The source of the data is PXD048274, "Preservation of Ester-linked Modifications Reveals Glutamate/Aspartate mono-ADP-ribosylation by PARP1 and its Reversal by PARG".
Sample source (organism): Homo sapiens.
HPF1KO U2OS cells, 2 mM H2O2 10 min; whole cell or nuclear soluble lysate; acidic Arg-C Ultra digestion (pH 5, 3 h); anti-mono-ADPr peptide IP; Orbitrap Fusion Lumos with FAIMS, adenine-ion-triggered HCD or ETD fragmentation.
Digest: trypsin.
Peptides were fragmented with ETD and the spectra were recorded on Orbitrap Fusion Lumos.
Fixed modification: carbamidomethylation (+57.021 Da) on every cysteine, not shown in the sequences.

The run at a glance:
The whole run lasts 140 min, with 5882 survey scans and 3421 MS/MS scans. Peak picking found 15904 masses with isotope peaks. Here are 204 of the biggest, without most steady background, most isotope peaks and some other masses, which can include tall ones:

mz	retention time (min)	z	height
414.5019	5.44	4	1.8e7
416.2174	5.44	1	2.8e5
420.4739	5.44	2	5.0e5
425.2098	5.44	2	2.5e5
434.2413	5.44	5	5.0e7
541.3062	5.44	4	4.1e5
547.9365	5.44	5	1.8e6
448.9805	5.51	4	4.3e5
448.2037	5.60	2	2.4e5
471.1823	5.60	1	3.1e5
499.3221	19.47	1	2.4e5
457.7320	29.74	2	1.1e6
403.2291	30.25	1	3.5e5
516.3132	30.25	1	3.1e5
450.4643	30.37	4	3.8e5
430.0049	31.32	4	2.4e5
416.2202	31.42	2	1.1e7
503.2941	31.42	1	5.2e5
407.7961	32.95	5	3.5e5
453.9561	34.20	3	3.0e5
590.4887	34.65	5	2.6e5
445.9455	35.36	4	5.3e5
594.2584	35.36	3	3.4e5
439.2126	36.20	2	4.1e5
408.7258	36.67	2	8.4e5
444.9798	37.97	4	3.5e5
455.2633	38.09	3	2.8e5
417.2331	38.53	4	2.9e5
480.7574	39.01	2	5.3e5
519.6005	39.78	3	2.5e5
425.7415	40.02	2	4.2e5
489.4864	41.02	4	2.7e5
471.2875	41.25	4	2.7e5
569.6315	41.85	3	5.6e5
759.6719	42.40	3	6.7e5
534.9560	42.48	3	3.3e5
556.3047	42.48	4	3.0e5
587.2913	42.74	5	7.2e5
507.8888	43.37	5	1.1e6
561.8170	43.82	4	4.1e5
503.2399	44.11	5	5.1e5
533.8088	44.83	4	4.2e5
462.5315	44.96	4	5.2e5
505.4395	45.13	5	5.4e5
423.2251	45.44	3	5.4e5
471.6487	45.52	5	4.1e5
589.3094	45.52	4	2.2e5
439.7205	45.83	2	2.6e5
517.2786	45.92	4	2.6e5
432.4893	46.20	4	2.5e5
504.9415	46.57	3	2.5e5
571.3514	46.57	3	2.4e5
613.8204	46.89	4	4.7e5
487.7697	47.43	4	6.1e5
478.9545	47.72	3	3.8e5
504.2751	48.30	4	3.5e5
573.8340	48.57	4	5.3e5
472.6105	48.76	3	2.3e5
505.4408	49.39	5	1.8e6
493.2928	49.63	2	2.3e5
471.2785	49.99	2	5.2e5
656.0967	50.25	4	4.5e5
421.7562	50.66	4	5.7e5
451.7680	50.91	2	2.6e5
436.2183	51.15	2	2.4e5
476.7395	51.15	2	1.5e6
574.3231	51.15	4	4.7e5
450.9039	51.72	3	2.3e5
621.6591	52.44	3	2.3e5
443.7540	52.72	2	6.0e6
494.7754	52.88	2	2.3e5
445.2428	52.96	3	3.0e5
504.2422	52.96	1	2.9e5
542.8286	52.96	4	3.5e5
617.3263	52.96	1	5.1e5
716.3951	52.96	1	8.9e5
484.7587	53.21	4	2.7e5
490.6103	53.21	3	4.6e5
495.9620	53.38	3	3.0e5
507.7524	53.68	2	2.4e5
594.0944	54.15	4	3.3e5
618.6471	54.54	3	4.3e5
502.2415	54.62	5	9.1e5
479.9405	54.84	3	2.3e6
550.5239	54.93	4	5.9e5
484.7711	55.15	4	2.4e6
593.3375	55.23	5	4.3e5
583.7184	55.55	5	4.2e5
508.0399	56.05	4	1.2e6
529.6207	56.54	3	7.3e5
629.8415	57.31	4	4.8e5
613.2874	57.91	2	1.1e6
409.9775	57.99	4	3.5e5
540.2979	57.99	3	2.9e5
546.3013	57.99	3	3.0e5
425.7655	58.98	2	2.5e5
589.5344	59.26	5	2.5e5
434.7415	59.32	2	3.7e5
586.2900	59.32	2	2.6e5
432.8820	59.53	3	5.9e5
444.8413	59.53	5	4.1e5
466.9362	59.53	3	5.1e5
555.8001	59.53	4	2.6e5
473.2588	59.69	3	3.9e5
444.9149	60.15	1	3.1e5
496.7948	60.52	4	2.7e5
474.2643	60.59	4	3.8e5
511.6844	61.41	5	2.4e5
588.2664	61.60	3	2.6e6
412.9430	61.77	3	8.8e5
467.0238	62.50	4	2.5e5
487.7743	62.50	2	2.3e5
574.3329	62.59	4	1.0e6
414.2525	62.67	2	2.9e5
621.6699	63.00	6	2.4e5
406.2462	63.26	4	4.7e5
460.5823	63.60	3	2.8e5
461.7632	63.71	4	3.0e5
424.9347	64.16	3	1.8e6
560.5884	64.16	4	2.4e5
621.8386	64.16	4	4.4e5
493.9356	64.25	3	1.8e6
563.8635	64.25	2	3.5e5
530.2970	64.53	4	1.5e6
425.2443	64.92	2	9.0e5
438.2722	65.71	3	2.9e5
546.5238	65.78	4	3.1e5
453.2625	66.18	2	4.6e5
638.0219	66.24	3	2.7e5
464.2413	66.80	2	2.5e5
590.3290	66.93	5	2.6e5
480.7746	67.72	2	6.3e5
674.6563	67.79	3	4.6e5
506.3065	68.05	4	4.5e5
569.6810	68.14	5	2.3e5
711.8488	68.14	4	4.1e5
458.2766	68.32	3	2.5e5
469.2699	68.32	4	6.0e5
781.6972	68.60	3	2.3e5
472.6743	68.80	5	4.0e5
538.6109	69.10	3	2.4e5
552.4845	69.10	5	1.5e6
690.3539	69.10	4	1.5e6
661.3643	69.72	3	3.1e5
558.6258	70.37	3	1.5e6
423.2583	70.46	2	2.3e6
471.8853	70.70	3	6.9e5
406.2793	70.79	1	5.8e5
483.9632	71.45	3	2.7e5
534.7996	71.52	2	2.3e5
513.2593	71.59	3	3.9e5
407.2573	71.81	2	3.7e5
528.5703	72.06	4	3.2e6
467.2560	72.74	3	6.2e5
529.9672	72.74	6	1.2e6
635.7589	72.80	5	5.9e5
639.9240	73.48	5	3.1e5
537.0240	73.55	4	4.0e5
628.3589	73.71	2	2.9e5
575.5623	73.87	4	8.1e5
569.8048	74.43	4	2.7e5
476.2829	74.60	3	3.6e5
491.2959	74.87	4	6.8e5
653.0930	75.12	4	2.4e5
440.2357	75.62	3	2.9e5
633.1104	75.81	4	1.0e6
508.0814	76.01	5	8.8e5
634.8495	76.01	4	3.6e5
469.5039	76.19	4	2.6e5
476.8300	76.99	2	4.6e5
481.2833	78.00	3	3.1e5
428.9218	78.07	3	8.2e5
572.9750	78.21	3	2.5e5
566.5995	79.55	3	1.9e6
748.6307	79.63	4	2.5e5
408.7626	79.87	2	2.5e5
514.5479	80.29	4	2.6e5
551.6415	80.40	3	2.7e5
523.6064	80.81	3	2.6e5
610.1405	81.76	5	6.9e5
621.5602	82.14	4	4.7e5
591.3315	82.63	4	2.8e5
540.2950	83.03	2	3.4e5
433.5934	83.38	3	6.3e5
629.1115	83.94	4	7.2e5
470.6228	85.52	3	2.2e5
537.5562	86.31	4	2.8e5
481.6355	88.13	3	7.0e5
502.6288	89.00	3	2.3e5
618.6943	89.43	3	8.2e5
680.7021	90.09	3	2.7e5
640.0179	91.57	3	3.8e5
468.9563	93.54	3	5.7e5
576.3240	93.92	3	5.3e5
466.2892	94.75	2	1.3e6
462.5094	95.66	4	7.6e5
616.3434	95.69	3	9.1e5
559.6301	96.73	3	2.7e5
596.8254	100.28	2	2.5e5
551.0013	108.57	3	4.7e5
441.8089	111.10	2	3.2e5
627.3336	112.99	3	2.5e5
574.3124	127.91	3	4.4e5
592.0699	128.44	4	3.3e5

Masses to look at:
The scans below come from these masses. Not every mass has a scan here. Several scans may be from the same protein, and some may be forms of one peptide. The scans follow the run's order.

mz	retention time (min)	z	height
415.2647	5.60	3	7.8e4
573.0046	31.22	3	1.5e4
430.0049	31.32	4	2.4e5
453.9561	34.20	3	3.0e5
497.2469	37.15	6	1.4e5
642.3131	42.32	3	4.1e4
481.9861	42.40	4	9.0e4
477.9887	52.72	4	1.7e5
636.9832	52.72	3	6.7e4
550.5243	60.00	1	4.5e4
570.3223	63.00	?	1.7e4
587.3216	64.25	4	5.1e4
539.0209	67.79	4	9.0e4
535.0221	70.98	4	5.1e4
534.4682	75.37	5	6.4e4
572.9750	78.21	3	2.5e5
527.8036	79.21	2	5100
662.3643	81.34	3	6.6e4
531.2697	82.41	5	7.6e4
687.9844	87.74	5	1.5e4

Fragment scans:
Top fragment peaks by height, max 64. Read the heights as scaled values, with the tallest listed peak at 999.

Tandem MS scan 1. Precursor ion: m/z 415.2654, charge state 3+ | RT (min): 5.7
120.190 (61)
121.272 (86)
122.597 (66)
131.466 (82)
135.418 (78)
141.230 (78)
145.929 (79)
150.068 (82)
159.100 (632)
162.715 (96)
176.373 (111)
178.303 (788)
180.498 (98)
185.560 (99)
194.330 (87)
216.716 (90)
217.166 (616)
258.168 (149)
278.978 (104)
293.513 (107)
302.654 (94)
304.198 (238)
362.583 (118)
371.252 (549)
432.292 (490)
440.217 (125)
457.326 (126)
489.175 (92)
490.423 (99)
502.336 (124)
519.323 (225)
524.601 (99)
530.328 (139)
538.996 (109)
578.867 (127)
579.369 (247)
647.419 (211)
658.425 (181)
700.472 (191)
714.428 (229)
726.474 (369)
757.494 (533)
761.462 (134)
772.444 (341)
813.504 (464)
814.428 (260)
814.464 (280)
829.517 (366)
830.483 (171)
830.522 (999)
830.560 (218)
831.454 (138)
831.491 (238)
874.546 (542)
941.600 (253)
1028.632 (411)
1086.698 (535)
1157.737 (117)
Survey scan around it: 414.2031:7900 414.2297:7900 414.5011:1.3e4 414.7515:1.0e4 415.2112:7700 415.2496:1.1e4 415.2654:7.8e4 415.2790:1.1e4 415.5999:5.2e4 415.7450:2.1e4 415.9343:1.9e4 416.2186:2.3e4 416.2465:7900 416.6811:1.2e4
Candidate: AKSNSKLKLVR
Chance of being right: 98%
Peaks accounted for: z1 (159.100) | c2 (217.166) | z2 (258.168) | c3 (304.198) | z3 (371.252) | z10++ (578.867) | c8 (874.546) | z8 (941.600) | z9 (1028.632) | c10 (1086.698) | z10+H (1157.737)

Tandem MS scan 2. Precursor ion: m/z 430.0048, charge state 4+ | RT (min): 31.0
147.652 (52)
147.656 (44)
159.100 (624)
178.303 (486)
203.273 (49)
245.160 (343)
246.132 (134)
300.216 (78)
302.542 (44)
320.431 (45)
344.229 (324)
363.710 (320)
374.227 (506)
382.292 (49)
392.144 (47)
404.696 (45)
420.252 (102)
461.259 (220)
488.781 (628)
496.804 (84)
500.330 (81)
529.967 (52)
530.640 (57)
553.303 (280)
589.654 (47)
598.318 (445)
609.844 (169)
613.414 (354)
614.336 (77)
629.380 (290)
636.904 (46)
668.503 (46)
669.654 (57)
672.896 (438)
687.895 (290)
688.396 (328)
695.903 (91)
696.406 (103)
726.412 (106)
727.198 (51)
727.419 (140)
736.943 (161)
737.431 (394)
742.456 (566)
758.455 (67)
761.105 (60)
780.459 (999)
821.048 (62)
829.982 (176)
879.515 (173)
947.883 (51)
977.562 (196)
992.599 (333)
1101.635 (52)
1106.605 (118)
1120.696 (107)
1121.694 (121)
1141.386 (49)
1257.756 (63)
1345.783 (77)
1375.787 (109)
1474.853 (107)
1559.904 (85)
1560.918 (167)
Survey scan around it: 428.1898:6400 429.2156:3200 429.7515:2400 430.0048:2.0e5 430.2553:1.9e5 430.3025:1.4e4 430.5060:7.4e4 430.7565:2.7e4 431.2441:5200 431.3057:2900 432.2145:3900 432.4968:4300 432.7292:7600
Candidate: INVRIEHIKHSKSR
Chance of being right: 99%
Peaks accounted for: z1 (159.100) | c2 (245.160) | z2 (246.132) | c3 (344.229) | z6++ (363.710) | z3 (374.227) | z7++ (420.252) | z4 (461.259) | z8++ (488.781) | c8++ (496.804) | c4 (500.330) | z13+++ (529.967) | z9++ (553.303) | z5 (598.318) | z10++ (609.844) | c5 (613.414) | y5 (614.336) | c10++ (629.380) | c11++ (672.896) | z11++ (687.895) | z11++ 13C (688.396) | z6 (726.412) | z6+H (727.419) | c12++ (736.943) | z12++ (737.431) | c6 (742.456) | c13++ (780.459) | c7 (879.515) | z8+H (977.562) | c8 (992.599) | z9+H (1106.605) | c9 (1120.696) | c9 13C (1121.694) | c10 (1257.756) | z11+H (1375.787) | z12+H (1474.853) | c13 (1559.904)

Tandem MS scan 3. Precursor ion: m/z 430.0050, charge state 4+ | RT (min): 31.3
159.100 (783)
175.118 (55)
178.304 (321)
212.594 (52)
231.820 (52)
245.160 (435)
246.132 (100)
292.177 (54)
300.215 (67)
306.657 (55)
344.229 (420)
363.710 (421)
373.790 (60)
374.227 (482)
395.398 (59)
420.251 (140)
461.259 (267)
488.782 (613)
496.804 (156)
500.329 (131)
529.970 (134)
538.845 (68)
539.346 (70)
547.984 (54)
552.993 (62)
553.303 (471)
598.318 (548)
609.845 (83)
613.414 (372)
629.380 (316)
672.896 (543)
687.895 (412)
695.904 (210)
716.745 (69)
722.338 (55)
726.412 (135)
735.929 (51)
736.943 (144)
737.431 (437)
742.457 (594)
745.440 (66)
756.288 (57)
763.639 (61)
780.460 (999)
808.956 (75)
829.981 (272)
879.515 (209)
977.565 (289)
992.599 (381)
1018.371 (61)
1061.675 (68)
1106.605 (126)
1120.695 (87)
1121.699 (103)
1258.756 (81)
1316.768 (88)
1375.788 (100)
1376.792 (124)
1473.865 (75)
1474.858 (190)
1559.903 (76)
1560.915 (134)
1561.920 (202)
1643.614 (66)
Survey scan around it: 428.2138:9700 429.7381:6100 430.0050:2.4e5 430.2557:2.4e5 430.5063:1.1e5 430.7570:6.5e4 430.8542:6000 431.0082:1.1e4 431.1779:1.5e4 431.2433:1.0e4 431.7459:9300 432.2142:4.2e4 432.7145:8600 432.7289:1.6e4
Same precursor as scan 2 and at about the same time. The peaks in common include that scan's z6++, z7++, z8++, z9++, z10++, z11++, z12++ and z13+++.
Candidate: INVRIEHIKHSKSR
Chance of being right: 99%
Peaks accounted for: z1 (159.100) | y1 (175.118) | c2 (245.160) | z2 (246.132) | c3 (344.229) | z6++ (363.710) | z3 (374.227) | z7++ (420.251) | z4 (461.259) | z8++ (488.782) | c8++ (496.804) | c4 (500.329) | z13+++ (529.970) | z9++ (553.303) | z5 (598.318) | z10++ (609.845) | c5 (613.414) | c10++ (629.380) | c11++ (672.896) | z11++ (687.895) | z6 (726.412) | c12++ (736.943) | z12++ (737.431) | c6 (742.457) | c13++ (780.460) | c7 (879.515) | z8+H (977.565) | c8 (992.599) | z9+H (1106.605) | c9 (1120.695) | c9 13C (1121.699) | z11+H (1375.788) | z11+H 13C (1376.792) | z12+H (1474.858) | c13 (1559.903) | c13 13C (1560.915) | c13 13C2 (1561.920)

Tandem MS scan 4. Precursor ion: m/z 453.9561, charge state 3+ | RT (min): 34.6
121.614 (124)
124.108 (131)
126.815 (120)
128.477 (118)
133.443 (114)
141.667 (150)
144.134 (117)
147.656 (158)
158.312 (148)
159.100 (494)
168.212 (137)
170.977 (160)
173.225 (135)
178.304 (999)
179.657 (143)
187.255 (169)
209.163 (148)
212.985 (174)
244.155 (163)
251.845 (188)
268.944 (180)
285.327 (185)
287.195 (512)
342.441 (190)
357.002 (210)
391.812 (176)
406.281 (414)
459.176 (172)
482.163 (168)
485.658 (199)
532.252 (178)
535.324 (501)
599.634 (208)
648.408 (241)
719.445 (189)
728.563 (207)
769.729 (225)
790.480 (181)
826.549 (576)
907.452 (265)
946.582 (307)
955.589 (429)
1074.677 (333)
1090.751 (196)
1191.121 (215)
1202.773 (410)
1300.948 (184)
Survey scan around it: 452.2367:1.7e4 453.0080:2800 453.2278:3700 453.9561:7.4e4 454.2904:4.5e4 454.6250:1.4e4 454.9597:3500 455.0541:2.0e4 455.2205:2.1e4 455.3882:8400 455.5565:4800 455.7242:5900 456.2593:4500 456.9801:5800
Candidate: not identified

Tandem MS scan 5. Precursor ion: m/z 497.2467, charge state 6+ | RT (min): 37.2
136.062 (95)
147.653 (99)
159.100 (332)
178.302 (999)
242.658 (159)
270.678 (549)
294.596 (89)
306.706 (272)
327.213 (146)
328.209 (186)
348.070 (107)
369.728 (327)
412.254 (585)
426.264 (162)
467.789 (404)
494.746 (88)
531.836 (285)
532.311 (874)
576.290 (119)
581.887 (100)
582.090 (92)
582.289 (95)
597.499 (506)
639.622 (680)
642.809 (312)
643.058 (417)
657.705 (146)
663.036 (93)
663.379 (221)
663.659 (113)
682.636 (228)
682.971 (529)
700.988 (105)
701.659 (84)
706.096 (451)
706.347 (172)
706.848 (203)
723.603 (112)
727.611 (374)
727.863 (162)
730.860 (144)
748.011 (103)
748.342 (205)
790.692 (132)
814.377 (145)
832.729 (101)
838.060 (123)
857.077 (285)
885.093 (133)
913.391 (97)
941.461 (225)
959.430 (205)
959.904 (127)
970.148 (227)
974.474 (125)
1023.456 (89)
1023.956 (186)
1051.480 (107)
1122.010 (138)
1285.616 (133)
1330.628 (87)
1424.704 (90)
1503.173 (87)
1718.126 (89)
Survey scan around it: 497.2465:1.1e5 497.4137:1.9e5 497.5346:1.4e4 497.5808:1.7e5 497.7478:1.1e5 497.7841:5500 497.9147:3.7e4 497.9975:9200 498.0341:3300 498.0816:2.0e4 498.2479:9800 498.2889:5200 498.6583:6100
Candidate: not identified

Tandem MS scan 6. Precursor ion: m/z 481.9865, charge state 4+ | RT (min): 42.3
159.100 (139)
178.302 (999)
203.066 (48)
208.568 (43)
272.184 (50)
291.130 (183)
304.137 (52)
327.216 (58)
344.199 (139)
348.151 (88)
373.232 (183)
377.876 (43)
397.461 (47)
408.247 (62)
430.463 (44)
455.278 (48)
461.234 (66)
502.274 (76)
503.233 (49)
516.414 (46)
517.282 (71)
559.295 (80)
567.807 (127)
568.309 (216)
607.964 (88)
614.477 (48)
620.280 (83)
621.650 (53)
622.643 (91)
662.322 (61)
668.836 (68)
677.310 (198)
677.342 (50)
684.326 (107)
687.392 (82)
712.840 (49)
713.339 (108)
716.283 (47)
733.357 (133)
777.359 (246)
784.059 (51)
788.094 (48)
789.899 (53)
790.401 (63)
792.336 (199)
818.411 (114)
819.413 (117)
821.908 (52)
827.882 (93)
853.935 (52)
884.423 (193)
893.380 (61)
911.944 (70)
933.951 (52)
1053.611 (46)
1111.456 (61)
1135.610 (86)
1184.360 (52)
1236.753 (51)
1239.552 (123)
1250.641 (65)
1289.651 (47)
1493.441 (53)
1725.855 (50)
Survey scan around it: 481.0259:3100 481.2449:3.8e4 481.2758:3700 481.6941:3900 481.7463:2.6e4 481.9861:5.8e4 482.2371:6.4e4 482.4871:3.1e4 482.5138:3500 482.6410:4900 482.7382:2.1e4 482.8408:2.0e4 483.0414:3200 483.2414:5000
Candidate: SDAGLESDTAM(+15.99)KKGETLR
Chance of being right: 99%
Peaks accounted for: z1 (159.100) | z2 (272.184) | c3 (291.130) | z6++ (344.199) | c4 (348.151) | z3 (373.232) | z7++ (408.247) | c5 (461.234) | z4 (502.274) | z9++ (517.282) | z5 (559.295) | z10++ (567.807) | z17+++ (607.964) | c12++ (620.280) | z12++ (668.836) | c7 (677.310) | c13++ (684.326) | z6 (687.392) | c14++ (712.840) | z13++ (733.357) | c15++ (777.359) | z14++ (789.899) | z14++ 13C (790.401) | c8 (792.336) | z15++ (818.411) | c16++ (827.882) | z16++ (853.935) | c17++ (884.423) | c9 (893.380) | c11 (1111.456) | z10+H (1135.610) | c12 (1239.552) | z11+H (1250.641)

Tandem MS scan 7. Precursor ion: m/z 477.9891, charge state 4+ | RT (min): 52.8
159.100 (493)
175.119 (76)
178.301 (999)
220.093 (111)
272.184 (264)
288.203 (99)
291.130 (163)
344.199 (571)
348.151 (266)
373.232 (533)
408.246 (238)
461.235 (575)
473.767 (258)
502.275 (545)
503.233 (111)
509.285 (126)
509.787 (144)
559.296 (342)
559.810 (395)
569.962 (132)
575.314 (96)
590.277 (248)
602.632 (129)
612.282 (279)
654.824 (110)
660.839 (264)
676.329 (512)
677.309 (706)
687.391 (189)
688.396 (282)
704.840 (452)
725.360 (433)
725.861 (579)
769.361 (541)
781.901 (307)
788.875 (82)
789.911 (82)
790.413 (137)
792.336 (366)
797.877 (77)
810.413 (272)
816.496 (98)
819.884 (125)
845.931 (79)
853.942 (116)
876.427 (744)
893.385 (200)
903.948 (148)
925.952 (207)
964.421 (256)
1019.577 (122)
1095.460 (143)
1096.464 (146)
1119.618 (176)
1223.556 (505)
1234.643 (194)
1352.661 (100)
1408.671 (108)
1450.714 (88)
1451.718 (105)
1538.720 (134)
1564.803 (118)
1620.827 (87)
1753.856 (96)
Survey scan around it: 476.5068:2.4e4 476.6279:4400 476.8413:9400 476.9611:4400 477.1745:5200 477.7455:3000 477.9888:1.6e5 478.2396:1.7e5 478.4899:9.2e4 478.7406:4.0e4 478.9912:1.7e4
Compared with scan 6, this peptide measures about 15.99 Da lighter. Recurring here: scan 6's z1, z2, z3, z4, z5, z6, z6++ and z7++. Shifted by that mass, divided by the ion's charge: that scan's c11 to 1095.460, c12 to 1223.556, c12++ to 612.282, c13++ to 676.329, c14++ to 704.840.
Candidate: SDAGLESDTAMKKGETLR
Chance of being right: 99%
Peaks accounted for: z1 (159.100) | y1 (175.119) | c2 (220.093) | z2 (272.184) | y2 (288.203) | c3 (291.130) | z6++ (344.199) | c4 (348.151) | z3 (373.232) | z7++ (408.246) | c5 (461.235) | z8++ (473.767) | z4 (502.275) | z9++ (509.285) | z9++ 13C (509.787) | z5 (559.296) | z10++ (559.810) | y5 (575.314) | c6 (590.277) | z17+++ (602.632) | c12++ (612.282) | z12++ (660.839) | c13++ (676.329) | c7 (677.309) | z6 (687.391) | z6+H (688.396) | c14++ (704.840) | z13++ (725.360) | z13++ 13C (725.861) | c15++ (769.361) | z14++ (781.901) | c8 (792.336) | z15++ (810.413) | z7+H (816.496) | c16++ (819.884) | z16++ (845.931) | c17++ (876.427) | c9 (893.385) | c10 (964.421) | c11 (1095.460) | c11 13C (1096.464) | z10+H (1119.618) | c12 (1223.556) | z11+H (1234.643) | c14 (1408.671) | z13+H (1450.714) | z13+H 13C (1451.718) | z15+H (1620.827)

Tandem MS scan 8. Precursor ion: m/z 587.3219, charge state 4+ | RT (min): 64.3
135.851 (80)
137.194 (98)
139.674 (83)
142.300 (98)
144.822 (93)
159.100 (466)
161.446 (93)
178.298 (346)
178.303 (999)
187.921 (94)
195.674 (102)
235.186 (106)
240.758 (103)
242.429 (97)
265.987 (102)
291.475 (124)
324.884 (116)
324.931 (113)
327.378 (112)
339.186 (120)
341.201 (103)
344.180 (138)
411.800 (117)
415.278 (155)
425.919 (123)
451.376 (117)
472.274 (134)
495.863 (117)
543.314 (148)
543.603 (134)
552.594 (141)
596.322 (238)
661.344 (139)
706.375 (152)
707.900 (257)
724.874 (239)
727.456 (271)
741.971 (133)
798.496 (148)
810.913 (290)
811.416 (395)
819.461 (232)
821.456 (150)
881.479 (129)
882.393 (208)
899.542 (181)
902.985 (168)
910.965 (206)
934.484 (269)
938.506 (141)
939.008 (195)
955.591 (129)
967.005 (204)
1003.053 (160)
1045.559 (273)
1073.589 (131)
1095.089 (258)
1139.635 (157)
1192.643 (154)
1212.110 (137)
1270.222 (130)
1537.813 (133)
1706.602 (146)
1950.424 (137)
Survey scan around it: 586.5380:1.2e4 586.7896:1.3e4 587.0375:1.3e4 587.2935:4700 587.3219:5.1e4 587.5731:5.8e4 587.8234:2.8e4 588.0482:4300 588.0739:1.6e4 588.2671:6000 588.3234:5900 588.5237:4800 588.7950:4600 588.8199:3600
Candidate: GIARLAQATQERTDLYAKQGR
Chance of being right: 99%
Peaks accounted for: z1 (159.100) | z3 (344.180) | c4 (415.278) | z4 (472.274) | z5 (543.314) | z10++ (596.322) | z6 (706.375) | z12++ (724.874) | c7 (727.456) | c8 (798.496) | z14++ (810.913) | z14++ 13C (811.416) | z7 (819.461) | c15++ (821.456) | c9 (899.542) | c16++ (902.985) | z8 (934.484) | c17++ (938.506) | c17++ 13C (939.008) | z17++ (967.005) | c20++ (1095.089) | z10+H (1192.643)

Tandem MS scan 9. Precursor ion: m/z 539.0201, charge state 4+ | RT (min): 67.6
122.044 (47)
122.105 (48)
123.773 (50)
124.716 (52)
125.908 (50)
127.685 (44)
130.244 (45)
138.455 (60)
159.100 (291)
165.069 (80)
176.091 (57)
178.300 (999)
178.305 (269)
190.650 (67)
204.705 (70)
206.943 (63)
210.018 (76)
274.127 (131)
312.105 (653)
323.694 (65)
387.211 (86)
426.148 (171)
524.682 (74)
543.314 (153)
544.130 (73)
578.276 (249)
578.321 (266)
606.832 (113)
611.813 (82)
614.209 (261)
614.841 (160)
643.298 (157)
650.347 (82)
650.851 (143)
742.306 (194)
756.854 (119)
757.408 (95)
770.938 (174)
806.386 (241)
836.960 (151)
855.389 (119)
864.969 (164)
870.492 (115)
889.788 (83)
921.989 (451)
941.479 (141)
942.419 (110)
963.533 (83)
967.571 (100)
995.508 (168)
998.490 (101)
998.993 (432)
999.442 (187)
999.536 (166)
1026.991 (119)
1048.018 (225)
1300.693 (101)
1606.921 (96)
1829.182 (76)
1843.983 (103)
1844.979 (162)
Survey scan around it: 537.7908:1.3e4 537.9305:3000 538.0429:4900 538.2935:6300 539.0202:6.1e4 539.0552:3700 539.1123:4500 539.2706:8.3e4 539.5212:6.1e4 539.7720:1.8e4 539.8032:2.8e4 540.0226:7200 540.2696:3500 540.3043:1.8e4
Candidate: M(+15.99)M(+15.99)NGMKLSGREIDVRIDR
Chance of being right: 99%
Peaks accounted for: z1 (159.100) | c1 (165.069) | z2 (274.127) | c2 (312.105) | z3 (387.211) | c3 (426.148) | z4 (543.314) | c10++ (578.276) | z9++ (578.321) | z10++ (606.832) | c5 (614.209) | z11++ (650.347) | c6 (742.306) | c13++ (756.854) | z6 (757.408) | z13++ (770.938) | c14++ (806.386) | c7 (855.389) | z15++ (864.969) | z7 (870.492) | z16++ (921.989) | c8 (942.419) | z17++ (995.508) | c17++ (998.490) | c9 (999.442) | z8 (999.536) | z11+H (1300.693) | z16+H (1843.983) | z16+H 13C (1844.979)

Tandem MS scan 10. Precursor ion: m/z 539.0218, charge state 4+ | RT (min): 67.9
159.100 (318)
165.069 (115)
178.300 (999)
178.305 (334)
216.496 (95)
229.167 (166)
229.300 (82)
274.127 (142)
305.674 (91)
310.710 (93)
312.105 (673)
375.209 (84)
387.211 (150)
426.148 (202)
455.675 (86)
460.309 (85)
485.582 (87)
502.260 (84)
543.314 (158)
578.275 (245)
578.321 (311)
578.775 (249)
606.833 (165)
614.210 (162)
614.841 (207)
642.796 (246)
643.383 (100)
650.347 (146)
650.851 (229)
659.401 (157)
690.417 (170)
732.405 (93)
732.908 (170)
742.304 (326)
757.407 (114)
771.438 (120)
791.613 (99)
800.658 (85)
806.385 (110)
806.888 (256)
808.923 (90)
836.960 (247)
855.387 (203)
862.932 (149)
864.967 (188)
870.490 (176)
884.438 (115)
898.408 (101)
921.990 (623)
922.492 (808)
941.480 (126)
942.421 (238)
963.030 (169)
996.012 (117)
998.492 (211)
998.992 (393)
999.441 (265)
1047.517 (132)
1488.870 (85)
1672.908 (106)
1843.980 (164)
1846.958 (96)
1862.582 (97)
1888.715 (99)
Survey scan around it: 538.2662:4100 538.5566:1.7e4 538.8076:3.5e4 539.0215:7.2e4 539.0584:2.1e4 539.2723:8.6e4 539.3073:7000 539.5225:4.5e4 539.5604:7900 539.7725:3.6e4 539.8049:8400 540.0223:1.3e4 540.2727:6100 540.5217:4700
The same precursor as scan 9 and at about the same time. Shared peaks include scan 9's z4, z6, z7, z9++, z10++, z11++, z15++ and z16++.
Candidate: M(+15.99)M(+15.99)NGMKLSGREIDVRIDR
Chance of being right: 99%
Peaks accounted for: z1 (159.100) | c1 (165.069) | z2 (274.127) | c2 (312.105) | z3 (387.211) | c3 (426.148) | z4 (543.314) | c10++ (578.275) | z9++ (578.321) | c10++ 13C (578.775) | z10++ (606.833) | c5 (614.210) | c11++ (642.796) | z11++ (650.347) | z11++ 13C (650.851) | c6 (742.304) | z6 (757.407) | c14++ (806.385) | c7 (855.387) | z15++ (864.967) | z7 (870.490) | c15++ (884.438) | z16++ (921.990) | z16++ 13C (922.492) | c8 (942.421) | c17++ (998.492) | c17++ 13C (998.992) | c9 (999.441) | z14+H (1672.908) | z16+H (1843.980)

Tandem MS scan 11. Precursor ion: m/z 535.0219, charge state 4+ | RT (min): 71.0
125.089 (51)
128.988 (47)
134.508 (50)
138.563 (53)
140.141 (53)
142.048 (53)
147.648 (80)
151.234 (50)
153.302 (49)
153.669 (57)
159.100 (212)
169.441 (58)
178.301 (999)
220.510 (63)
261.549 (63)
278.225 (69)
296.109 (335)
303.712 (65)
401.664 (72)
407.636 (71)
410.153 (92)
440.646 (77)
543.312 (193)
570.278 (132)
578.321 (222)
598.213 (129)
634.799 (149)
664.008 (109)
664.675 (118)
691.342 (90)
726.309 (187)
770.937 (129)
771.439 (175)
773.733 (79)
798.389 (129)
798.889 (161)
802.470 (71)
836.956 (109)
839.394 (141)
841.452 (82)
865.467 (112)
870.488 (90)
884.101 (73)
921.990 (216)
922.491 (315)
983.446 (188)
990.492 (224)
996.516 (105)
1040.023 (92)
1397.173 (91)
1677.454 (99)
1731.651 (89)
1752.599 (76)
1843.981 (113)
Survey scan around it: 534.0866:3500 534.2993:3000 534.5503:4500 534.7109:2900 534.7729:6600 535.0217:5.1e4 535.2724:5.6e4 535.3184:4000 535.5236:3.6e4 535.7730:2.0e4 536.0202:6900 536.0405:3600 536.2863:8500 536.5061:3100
Relative to scan 9, this peptide measures about 15.99 Da lighter. Recurring here: that scan's z1, z4, z7, z9++, z13++ and z16++. Shifted by that mass: scan 9's c2 to 296.109, c3 to 410.153, c5 to 598.213, c6 to 726.309, c7 to 839.394.
Candidate: M(+15.99)MNGMKLSGREIDVRIDR
Chance of being right: 55%
Close rivals: MM(+15.99)NGMKLSGREIDVRIDR (confidence 40%)
Peaks accounted for, assuming the first: z1 (159.100) | c2 (296.109) | c3 (410.153) | z4 (543.312) | c10++ (570.278) | z9++ (578.321) | c5 (598.213) | c11++ (634.799) | c12++ (691.342) | c6 (726.309) | z13++ (770.937) | z13++ 13C (771.439) | c14++ (798.389) | c14++ 13C (798.889) | c7 (839.394) | z7 (870.488) | z16++ (921.990) | z16++ 13C (922.491) | c9 (983.446) | c17++ (990.492) | z16+H (1843.981)

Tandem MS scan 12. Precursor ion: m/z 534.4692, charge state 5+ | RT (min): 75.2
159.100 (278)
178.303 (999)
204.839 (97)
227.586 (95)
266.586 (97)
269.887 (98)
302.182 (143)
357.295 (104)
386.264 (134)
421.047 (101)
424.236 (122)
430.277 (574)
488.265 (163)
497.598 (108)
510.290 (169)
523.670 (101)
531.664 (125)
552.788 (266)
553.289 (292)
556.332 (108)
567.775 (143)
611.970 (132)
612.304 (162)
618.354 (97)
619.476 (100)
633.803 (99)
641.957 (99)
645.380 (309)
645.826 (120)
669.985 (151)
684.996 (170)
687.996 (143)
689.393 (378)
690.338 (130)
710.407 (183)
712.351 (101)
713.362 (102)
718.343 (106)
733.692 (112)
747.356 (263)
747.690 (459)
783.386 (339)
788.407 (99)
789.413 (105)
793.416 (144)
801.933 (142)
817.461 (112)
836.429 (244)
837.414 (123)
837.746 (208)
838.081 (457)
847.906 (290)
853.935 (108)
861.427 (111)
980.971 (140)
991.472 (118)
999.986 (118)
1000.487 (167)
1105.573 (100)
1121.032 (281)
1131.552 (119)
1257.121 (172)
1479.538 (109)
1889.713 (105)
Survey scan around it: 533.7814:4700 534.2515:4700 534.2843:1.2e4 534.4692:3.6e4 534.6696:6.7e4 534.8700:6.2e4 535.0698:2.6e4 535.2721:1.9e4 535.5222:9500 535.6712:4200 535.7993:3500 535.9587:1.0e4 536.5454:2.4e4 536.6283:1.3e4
Candidate: AAAAKSTAM(+15.99)EETAIWEQHTVTLHR
Chance of being right: 99%
Peaks accounted for: z1 (159.100) | c4 (302.182) | z7++ (424.236) | c5 (430.277) | z8++ (488.265) | z4 (510.290) | z9++ (552.788) | z9++ 13C (553.289) | z15+++ (611.970) | z15+++ 13C (612.304) | c7 (618.354) | c13++ (633.803) | z10++ (645.826) | c8 (689.393) | c14++ (690.338) | z6 (710.407) | z18+++ (718.343) | z19+++ (747.356) | z19+++ 13C (747.690) | c15++ (783.386) | z13++ (788.407) | c9 (836.429) | z22+++ (837.414) | c23+++ (837.746) | c23+++ 13C (838.081) | c16++ (847.906) | z9+H (1105.573)

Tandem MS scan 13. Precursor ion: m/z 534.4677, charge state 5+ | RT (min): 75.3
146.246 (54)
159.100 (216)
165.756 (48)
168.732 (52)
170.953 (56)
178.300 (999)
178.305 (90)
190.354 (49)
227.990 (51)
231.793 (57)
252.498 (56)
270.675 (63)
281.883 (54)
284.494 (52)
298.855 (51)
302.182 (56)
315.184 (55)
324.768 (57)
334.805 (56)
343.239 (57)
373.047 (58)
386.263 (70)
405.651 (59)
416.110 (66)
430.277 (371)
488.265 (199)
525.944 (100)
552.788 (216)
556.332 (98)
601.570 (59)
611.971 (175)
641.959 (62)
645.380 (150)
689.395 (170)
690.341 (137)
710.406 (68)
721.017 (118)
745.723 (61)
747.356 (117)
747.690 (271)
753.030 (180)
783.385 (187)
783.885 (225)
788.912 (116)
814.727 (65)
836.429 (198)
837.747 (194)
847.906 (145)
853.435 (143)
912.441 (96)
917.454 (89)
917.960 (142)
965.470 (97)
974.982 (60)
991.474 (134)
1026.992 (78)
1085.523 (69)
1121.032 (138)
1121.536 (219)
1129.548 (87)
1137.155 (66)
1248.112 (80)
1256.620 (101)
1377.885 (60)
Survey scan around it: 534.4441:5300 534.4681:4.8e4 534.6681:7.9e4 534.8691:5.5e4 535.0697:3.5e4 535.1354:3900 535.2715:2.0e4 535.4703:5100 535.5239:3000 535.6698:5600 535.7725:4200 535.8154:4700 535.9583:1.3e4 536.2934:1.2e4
The same precursor as scan 12 and at about the same time. The peaks in common include scan 12's c16++, c23+++, z1, z6, z8++, z9++, z15+++ and z19+++.
Candidate: AAAAKSTAM(+15.99)EETAIWEQHTVTLHR
Chance of being right: 90%
Peaks accounted for: z1 (159.100) | c4 (302.182) | c5 (430.277) | z8++ (488.265) | z13+++ (525.944) | z9++ (552.788) | z15+++ (611.971) | c8 (689.395) | c14++ (690.341) | z6 (710.406) | z19+++ (747.356) | z19+++ 13C (747.690) | c15++ (783.385) | c15++ 13C (783.885) | c9 (836.429) | c23+++ (837.747) | c16++ (847.906) | z15++ (917.454) | z15++ 13C (917.960) | c10 (965.470)

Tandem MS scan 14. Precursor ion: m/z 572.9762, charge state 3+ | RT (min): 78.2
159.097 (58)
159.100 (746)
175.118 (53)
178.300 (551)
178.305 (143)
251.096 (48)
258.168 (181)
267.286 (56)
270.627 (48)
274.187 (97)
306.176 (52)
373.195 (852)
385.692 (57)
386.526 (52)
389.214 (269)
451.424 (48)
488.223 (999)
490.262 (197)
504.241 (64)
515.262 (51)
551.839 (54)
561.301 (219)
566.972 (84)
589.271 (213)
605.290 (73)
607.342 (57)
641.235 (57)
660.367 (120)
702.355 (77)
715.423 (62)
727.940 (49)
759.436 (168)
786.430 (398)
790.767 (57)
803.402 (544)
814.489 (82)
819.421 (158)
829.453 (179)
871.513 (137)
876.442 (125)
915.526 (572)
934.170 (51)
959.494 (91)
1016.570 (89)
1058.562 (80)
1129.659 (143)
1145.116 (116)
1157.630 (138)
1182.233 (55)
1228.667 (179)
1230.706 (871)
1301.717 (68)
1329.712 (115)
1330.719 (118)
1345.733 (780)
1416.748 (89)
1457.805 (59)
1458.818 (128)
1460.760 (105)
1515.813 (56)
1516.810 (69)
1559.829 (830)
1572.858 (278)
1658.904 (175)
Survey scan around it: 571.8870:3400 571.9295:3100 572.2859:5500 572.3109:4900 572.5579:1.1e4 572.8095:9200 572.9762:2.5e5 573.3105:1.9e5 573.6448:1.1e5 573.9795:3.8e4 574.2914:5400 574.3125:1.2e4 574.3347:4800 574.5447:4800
Candidate: ENKTAVVVGTITDDVR
Chance of being right: 99%
Peaks accounted for: z1 (159.100) | y1 (175.118) | z2 (258.168) | y2 (274.187) | z3 (373.195) | c3 (389.214) | z4 (488.223) | c4 (490.262) | y4 (504.241) | c5 (561.301) | z5 (589.271) | y5 (605.290) | c6 (660.367) | z6 (702.355) | c7 (759.436) | z15++ (786.430) | z7 (803.402) | y7 (819.421) | y8 (876.442) | c9 (915.526) | z9 (959.494) | c10 (1016.570) | z10 (1058.562) | c11 (1129.659) | z11 (1157.630) | z12 (1228.667) | c12 (1230.706) | z13 (1329.712) | z13+H (1330.719) | c13 (1345.733) | z14 (1457.805) | z14+H (1458.818) | c14 (1460.760) | c15 (1559.829) | z15+H (1572.858)

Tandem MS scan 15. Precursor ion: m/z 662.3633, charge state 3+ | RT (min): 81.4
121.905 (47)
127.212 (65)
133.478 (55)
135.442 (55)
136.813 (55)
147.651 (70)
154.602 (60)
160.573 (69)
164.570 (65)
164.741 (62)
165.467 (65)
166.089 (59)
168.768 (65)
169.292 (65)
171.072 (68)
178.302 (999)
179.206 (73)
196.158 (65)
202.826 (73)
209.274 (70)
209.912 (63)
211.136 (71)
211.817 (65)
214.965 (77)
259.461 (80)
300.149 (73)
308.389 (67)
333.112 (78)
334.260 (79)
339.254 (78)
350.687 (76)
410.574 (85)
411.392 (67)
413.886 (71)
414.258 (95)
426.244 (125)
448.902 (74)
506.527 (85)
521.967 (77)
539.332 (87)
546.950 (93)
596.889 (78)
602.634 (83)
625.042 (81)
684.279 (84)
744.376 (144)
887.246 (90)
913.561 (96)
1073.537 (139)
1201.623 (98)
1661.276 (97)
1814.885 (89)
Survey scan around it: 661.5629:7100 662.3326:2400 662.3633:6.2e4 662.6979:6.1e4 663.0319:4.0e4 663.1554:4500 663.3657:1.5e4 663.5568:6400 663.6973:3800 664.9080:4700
Candidate: LASHIFVKEISQDSLAAR
Chance of being right: 90%
Peaks accounted for: z4 (414.258) | c4 (426.244) | c5 (539.332) | z7 (744.376) | c8 (913.561) | z10 (1073.537) | z11 (1201.623)

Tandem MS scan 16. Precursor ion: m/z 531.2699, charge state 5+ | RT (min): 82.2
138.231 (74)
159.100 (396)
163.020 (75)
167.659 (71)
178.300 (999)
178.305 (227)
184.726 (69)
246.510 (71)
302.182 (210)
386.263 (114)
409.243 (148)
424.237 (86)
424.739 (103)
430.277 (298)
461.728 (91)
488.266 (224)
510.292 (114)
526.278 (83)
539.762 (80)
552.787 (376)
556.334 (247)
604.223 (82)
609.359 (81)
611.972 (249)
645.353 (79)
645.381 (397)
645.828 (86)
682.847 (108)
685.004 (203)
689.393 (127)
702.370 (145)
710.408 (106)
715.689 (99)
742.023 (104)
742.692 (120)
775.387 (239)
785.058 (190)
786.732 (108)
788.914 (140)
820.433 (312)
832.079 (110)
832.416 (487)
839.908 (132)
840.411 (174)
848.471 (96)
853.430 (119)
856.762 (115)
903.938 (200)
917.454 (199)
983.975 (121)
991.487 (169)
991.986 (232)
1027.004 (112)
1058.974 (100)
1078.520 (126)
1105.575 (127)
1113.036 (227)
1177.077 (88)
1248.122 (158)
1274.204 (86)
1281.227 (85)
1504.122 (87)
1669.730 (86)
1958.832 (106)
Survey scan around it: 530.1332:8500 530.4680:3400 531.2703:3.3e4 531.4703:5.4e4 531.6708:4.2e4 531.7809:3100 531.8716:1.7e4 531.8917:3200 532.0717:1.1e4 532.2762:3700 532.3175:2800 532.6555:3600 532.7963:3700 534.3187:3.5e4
Against scan 13, this peptide measures about 15.99 Da lighter. Shared peaks include that scan's c5, c8, z1, z6, z8++, z9++, z15++ and z15+++. Moved by the same mass, divided by the ion's charge: that scan's c9 to 820.433, c15++ to 775.387, c16++ to 839.908, c23+++ to 832.416, z19+++ to 742.023.
Candidate: AAAAKSTAMEETAIWEQHTVTLHR
Chance of being right: 99%
Peaks accounted for: z1 (159.100) | c4 (302.182) | z3 (409.243) | z7++ (424.237) | c5 (430.277) | z8++ (488.266) | z4 (510.292) | c11++ (539.762) | z9++ (552.787) | z5 (609.359) | z15+++ (611.972) | z10++ (645.828) | c8 (689.393) | z11++ (702.370) | z6 (710.408) | z19+++ (742.023) | c15++ (775.387) | c22+++ (786.732) | c9 (820.433) | z22+++ (832.079) | c23+++ (832.416) | c16++ (839.908) | c16++ 13C (840.411) | z7+H (848.471) | c17++ (903.938) | z15++ (917.454) | c11 (1078.520) | z9+H (1105.575) | c23++ (1248.122)

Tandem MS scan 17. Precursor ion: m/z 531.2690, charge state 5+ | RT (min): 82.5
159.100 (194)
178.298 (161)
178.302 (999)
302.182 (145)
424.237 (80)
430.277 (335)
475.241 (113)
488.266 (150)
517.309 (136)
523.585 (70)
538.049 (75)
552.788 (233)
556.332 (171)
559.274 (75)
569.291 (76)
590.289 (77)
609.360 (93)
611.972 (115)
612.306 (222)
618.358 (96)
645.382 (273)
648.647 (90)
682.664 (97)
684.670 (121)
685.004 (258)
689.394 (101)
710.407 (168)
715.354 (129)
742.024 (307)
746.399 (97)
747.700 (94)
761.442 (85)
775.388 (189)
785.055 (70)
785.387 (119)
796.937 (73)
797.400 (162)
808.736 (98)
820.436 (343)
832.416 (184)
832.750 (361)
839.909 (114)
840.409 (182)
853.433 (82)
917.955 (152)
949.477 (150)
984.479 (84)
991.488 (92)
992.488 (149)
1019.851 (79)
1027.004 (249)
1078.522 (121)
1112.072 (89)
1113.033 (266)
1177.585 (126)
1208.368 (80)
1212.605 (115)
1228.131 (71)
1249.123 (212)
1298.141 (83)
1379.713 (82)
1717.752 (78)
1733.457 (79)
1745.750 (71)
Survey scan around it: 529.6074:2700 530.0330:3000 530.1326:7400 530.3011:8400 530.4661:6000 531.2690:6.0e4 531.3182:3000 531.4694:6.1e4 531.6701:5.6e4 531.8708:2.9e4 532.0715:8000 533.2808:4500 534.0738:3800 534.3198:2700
The same precursor as scan 16 and at about the same time. Recurring here: that scan's z1, z5, z6, z7++, z8++, z9++, z15+++ and z19+++.
Candidate: AAAAKSTAMEETAIWEQHTVTLHR
Chance of being right: 99%
Peaks accounted for: z1 (159.100) | c4 (302.182) | z7++ (424.237) | c5 (430.277) | c10++ (475.241) | z8++ (488.266) | c6 (517.309) | z9++ (552.788) | c12++ (590.289) | z5 (609.360) | z15+++ (611.972) | z15+++ 13C (612.306) | c7 (618.358) | c18+++ (648.647) | c8 (689.394) | z6 (710.407) | c20+++ (715.354) | z19+++ (742.024) | c15++ (775.388) | c9 (820.436) | c23+++ (832.416) | c23+++ 13C (832.750) | c16++ (839.909) | c16++ 13C (840.409) | c10 (949.477) | c11 (1078.522)

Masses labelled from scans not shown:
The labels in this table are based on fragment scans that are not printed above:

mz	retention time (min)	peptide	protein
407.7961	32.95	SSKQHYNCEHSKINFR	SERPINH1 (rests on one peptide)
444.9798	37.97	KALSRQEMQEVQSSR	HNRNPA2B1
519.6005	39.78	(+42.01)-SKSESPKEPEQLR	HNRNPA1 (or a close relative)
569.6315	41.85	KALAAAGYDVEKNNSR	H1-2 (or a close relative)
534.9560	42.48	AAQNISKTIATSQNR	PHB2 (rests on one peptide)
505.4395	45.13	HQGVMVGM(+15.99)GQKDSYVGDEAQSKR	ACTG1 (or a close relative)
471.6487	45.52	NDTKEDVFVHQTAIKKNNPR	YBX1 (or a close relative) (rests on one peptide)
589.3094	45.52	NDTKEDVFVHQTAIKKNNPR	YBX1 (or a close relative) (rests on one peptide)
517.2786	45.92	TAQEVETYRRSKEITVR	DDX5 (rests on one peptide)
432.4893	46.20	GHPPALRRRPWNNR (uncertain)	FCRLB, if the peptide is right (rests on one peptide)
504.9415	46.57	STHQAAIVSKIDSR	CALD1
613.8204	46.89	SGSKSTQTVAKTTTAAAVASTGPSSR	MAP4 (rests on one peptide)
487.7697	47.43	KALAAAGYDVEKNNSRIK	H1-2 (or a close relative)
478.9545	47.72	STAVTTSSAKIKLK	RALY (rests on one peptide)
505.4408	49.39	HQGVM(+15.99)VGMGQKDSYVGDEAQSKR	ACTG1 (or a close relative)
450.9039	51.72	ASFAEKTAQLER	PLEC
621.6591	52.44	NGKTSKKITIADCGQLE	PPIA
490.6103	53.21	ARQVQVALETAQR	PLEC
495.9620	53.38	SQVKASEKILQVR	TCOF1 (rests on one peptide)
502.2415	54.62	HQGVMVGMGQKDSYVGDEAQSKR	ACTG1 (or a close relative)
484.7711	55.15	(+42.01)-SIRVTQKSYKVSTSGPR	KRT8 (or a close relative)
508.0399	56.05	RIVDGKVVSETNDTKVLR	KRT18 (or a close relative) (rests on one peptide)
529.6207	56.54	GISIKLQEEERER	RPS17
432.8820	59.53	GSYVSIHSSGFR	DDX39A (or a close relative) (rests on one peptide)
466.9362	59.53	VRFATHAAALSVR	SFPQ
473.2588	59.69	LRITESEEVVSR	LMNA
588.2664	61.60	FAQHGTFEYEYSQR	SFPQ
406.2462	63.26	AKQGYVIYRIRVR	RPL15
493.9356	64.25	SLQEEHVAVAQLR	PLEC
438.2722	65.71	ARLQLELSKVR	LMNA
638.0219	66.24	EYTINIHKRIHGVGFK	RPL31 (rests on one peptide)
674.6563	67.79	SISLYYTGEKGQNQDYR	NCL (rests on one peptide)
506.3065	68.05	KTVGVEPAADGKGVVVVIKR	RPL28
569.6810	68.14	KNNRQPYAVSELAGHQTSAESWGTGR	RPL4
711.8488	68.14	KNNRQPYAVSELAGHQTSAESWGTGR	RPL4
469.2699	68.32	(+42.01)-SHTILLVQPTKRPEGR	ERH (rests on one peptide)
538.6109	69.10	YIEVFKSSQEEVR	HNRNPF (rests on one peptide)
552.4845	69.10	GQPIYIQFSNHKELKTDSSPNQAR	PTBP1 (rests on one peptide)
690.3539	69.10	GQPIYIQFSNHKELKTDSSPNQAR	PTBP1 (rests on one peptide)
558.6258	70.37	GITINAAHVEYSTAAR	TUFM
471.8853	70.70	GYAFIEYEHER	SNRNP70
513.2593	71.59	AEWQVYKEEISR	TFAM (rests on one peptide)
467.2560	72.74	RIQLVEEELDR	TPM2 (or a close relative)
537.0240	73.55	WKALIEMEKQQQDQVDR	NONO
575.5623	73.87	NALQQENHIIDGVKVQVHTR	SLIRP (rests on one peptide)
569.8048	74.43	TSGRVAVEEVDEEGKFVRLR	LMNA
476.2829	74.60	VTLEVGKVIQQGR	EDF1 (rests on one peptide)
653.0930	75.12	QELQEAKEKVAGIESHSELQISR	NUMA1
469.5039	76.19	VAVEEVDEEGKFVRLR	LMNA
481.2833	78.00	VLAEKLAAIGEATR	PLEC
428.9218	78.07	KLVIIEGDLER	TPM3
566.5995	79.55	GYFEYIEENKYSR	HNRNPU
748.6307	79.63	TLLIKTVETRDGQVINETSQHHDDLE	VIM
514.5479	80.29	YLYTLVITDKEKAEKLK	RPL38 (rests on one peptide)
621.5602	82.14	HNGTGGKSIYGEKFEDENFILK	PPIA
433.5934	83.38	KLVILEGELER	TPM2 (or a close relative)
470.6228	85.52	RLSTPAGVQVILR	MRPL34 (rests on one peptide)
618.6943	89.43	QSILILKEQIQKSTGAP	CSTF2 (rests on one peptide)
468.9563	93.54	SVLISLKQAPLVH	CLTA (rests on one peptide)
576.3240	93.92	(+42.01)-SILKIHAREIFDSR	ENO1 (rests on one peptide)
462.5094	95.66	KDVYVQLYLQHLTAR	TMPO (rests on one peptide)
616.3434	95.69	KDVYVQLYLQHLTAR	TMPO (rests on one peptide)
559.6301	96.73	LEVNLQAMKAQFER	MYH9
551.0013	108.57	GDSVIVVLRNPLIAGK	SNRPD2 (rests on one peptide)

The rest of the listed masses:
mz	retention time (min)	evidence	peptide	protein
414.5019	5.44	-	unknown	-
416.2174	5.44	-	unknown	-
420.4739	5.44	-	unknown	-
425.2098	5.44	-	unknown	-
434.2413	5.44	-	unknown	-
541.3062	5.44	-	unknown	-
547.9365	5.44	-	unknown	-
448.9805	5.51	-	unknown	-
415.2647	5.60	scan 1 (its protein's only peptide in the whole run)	AKSNSKLKLVR	R3HDM2 (rests on one peptide)
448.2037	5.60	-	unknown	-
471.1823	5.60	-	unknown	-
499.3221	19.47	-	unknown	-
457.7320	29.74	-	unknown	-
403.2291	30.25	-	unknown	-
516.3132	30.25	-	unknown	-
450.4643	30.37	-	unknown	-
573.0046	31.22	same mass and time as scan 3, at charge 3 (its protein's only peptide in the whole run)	INVRIEHIKHSKSR	RPL21 (rests on one peptide)
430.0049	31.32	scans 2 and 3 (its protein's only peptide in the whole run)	INVRIEHIKHSKSR	RPL21 (rests on one peptide)
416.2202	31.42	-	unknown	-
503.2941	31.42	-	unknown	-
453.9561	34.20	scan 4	unknown	-
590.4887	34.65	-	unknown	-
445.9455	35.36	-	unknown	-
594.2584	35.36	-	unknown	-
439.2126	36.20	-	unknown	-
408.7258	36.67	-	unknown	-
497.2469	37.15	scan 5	unknown	-
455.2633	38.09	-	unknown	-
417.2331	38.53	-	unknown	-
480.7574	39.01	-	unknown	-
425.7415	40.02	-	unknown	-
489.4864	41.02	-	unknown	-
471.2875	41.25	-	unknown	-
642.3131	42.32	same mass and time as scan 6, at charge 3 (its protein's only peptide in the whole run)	SDAGLESDTAM(+15.99)KKGETLR	DDX21 (rests on one peptide)
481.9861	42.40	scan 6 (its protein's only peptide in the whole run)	SDAGLESDTAM(+15.99)KKGETLR	DDX21 (rests on one peptide)
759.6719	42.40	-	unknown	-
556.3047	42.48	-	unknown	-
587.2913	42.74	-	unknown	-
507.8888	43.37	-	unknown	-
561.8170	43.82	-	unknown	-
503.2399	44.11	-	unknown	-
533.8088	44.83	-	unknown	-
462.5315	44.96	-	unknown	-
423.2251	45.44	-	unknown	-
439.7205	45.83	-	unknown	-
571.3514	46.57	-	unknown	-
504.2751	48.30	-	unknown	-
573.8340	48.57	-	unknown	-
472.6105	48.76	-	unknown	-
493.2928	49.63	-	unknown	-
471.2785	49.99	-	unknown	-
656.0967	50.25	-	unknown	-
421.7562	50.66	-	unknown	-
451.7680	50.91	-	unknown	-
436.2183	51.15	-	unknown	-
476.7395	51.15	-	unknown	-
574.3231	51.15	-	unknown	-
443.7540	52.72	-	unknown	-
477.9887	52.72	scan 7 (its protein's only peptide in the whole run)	SDAGLESDTAMKKGETLR	DDX21 (rests on one peptide)
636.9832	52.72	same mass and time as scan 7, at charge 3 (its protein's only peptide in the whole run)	SDAGLESDTAMKKGETLR	DDX21 (rests on one peptide)
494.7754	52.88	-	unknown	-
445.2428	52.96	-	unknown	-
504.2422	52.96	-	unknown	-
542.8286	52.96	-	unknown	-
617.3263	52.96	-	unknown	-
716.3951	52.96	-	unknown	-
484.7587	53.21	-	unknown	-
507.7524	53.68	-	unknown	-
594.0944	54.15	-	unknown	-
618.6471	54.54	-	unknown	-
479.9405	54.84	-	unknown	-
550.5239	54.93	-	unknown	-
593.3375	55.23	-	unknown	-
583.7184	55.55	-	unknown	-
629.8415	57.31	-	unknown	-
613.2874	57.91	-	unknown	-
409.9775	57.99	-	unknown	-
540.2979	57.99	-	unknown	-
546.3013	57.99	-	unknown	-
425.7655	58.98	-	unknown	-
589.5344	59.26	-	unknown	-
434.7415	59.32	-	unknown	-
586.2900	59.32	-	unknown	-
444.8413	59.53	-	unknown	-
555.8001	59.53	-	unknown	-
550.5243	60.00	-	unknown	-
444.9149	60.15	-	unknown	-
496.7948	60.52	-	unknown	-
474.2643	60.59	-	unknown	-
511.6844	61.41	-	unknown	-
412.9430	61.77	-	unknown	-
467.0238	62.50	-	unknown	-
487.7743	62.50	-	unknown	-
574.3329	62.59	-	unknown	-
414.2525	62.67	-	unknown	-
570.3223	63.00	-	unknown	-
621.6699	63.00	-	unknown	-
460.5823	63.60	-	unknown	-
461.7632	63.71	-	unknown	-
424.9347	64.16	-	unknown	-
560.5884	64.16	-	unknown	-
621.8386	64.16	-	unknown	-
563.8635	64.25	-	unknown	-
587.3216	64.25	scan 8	GIARLAQATQERTDLYAKQGR	SMC3
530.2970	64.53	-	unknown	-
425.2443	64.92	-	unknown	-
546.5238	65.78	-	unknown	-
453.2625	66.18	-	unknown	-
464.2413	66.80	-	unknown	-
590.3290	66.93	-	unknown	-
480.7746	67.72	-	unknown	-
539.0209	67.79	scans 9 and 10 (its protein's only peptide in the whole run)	M(+15.99)M(+15.99)NGMKLSGREIDVRIDR	HNRNPM (rests on one peptide)
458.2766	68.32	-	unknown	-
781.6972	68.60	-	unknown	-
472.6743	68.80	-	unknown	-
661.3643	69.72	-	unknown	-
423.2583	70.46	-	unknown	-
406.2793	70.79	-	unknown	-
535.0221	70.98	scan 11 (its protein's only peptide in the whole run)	M(+15.99)MNGMKLSGREIDVRIDR (site uncertain)	HNRNPM (rests on one peptide)
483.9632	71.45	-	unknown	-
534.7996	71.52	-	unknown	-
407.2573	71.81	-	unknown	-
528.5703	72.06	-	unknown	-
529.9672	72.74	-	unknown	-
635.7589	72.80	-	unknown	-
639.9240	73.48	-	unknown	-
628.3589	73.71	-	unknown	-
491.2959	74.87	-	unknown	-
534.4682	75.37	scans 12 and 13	AAAAKSTAM(+15.99)EETAIWEQHTVTLHR	TJP1
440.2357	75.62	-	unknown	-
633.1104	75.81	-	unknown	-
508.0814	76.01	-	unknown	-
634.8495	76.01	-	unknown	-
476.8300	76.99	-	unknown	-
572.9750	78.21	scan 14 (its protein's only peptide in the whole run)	ENKTAVVVGTITDDVR	RPL18 (rests on one peptide)
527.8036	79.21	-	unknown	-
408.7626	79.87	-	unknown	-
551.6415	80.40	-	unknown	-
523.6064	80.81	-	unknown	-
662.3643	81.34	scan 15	LASHIFVKEISQDSLAAR	TJP1
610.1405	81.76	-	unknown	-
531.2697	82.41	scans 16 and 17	AAAAKSTAMEETAIWEQHTVTLHR	TJP1
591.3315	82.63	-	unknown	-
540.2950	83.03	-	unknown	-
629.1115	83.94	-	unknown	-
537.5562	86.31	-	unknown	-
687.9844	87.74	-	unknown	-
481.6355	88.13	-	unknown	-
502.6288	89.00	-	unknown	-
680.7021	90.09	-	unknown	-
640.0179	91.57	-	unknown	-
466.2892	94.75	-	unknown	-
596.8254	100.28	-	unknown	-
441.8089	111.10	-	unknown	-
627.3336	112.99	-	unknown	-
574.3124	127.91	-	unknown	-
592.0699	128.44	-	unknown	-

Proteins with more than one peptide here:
- Scans 12, 13, 15, 16 and 17: 2 peptides of Tight junction protein 1 (TJP1, Q07157). These scans cover residues 5-28 and 202-219 of its 1748 residues.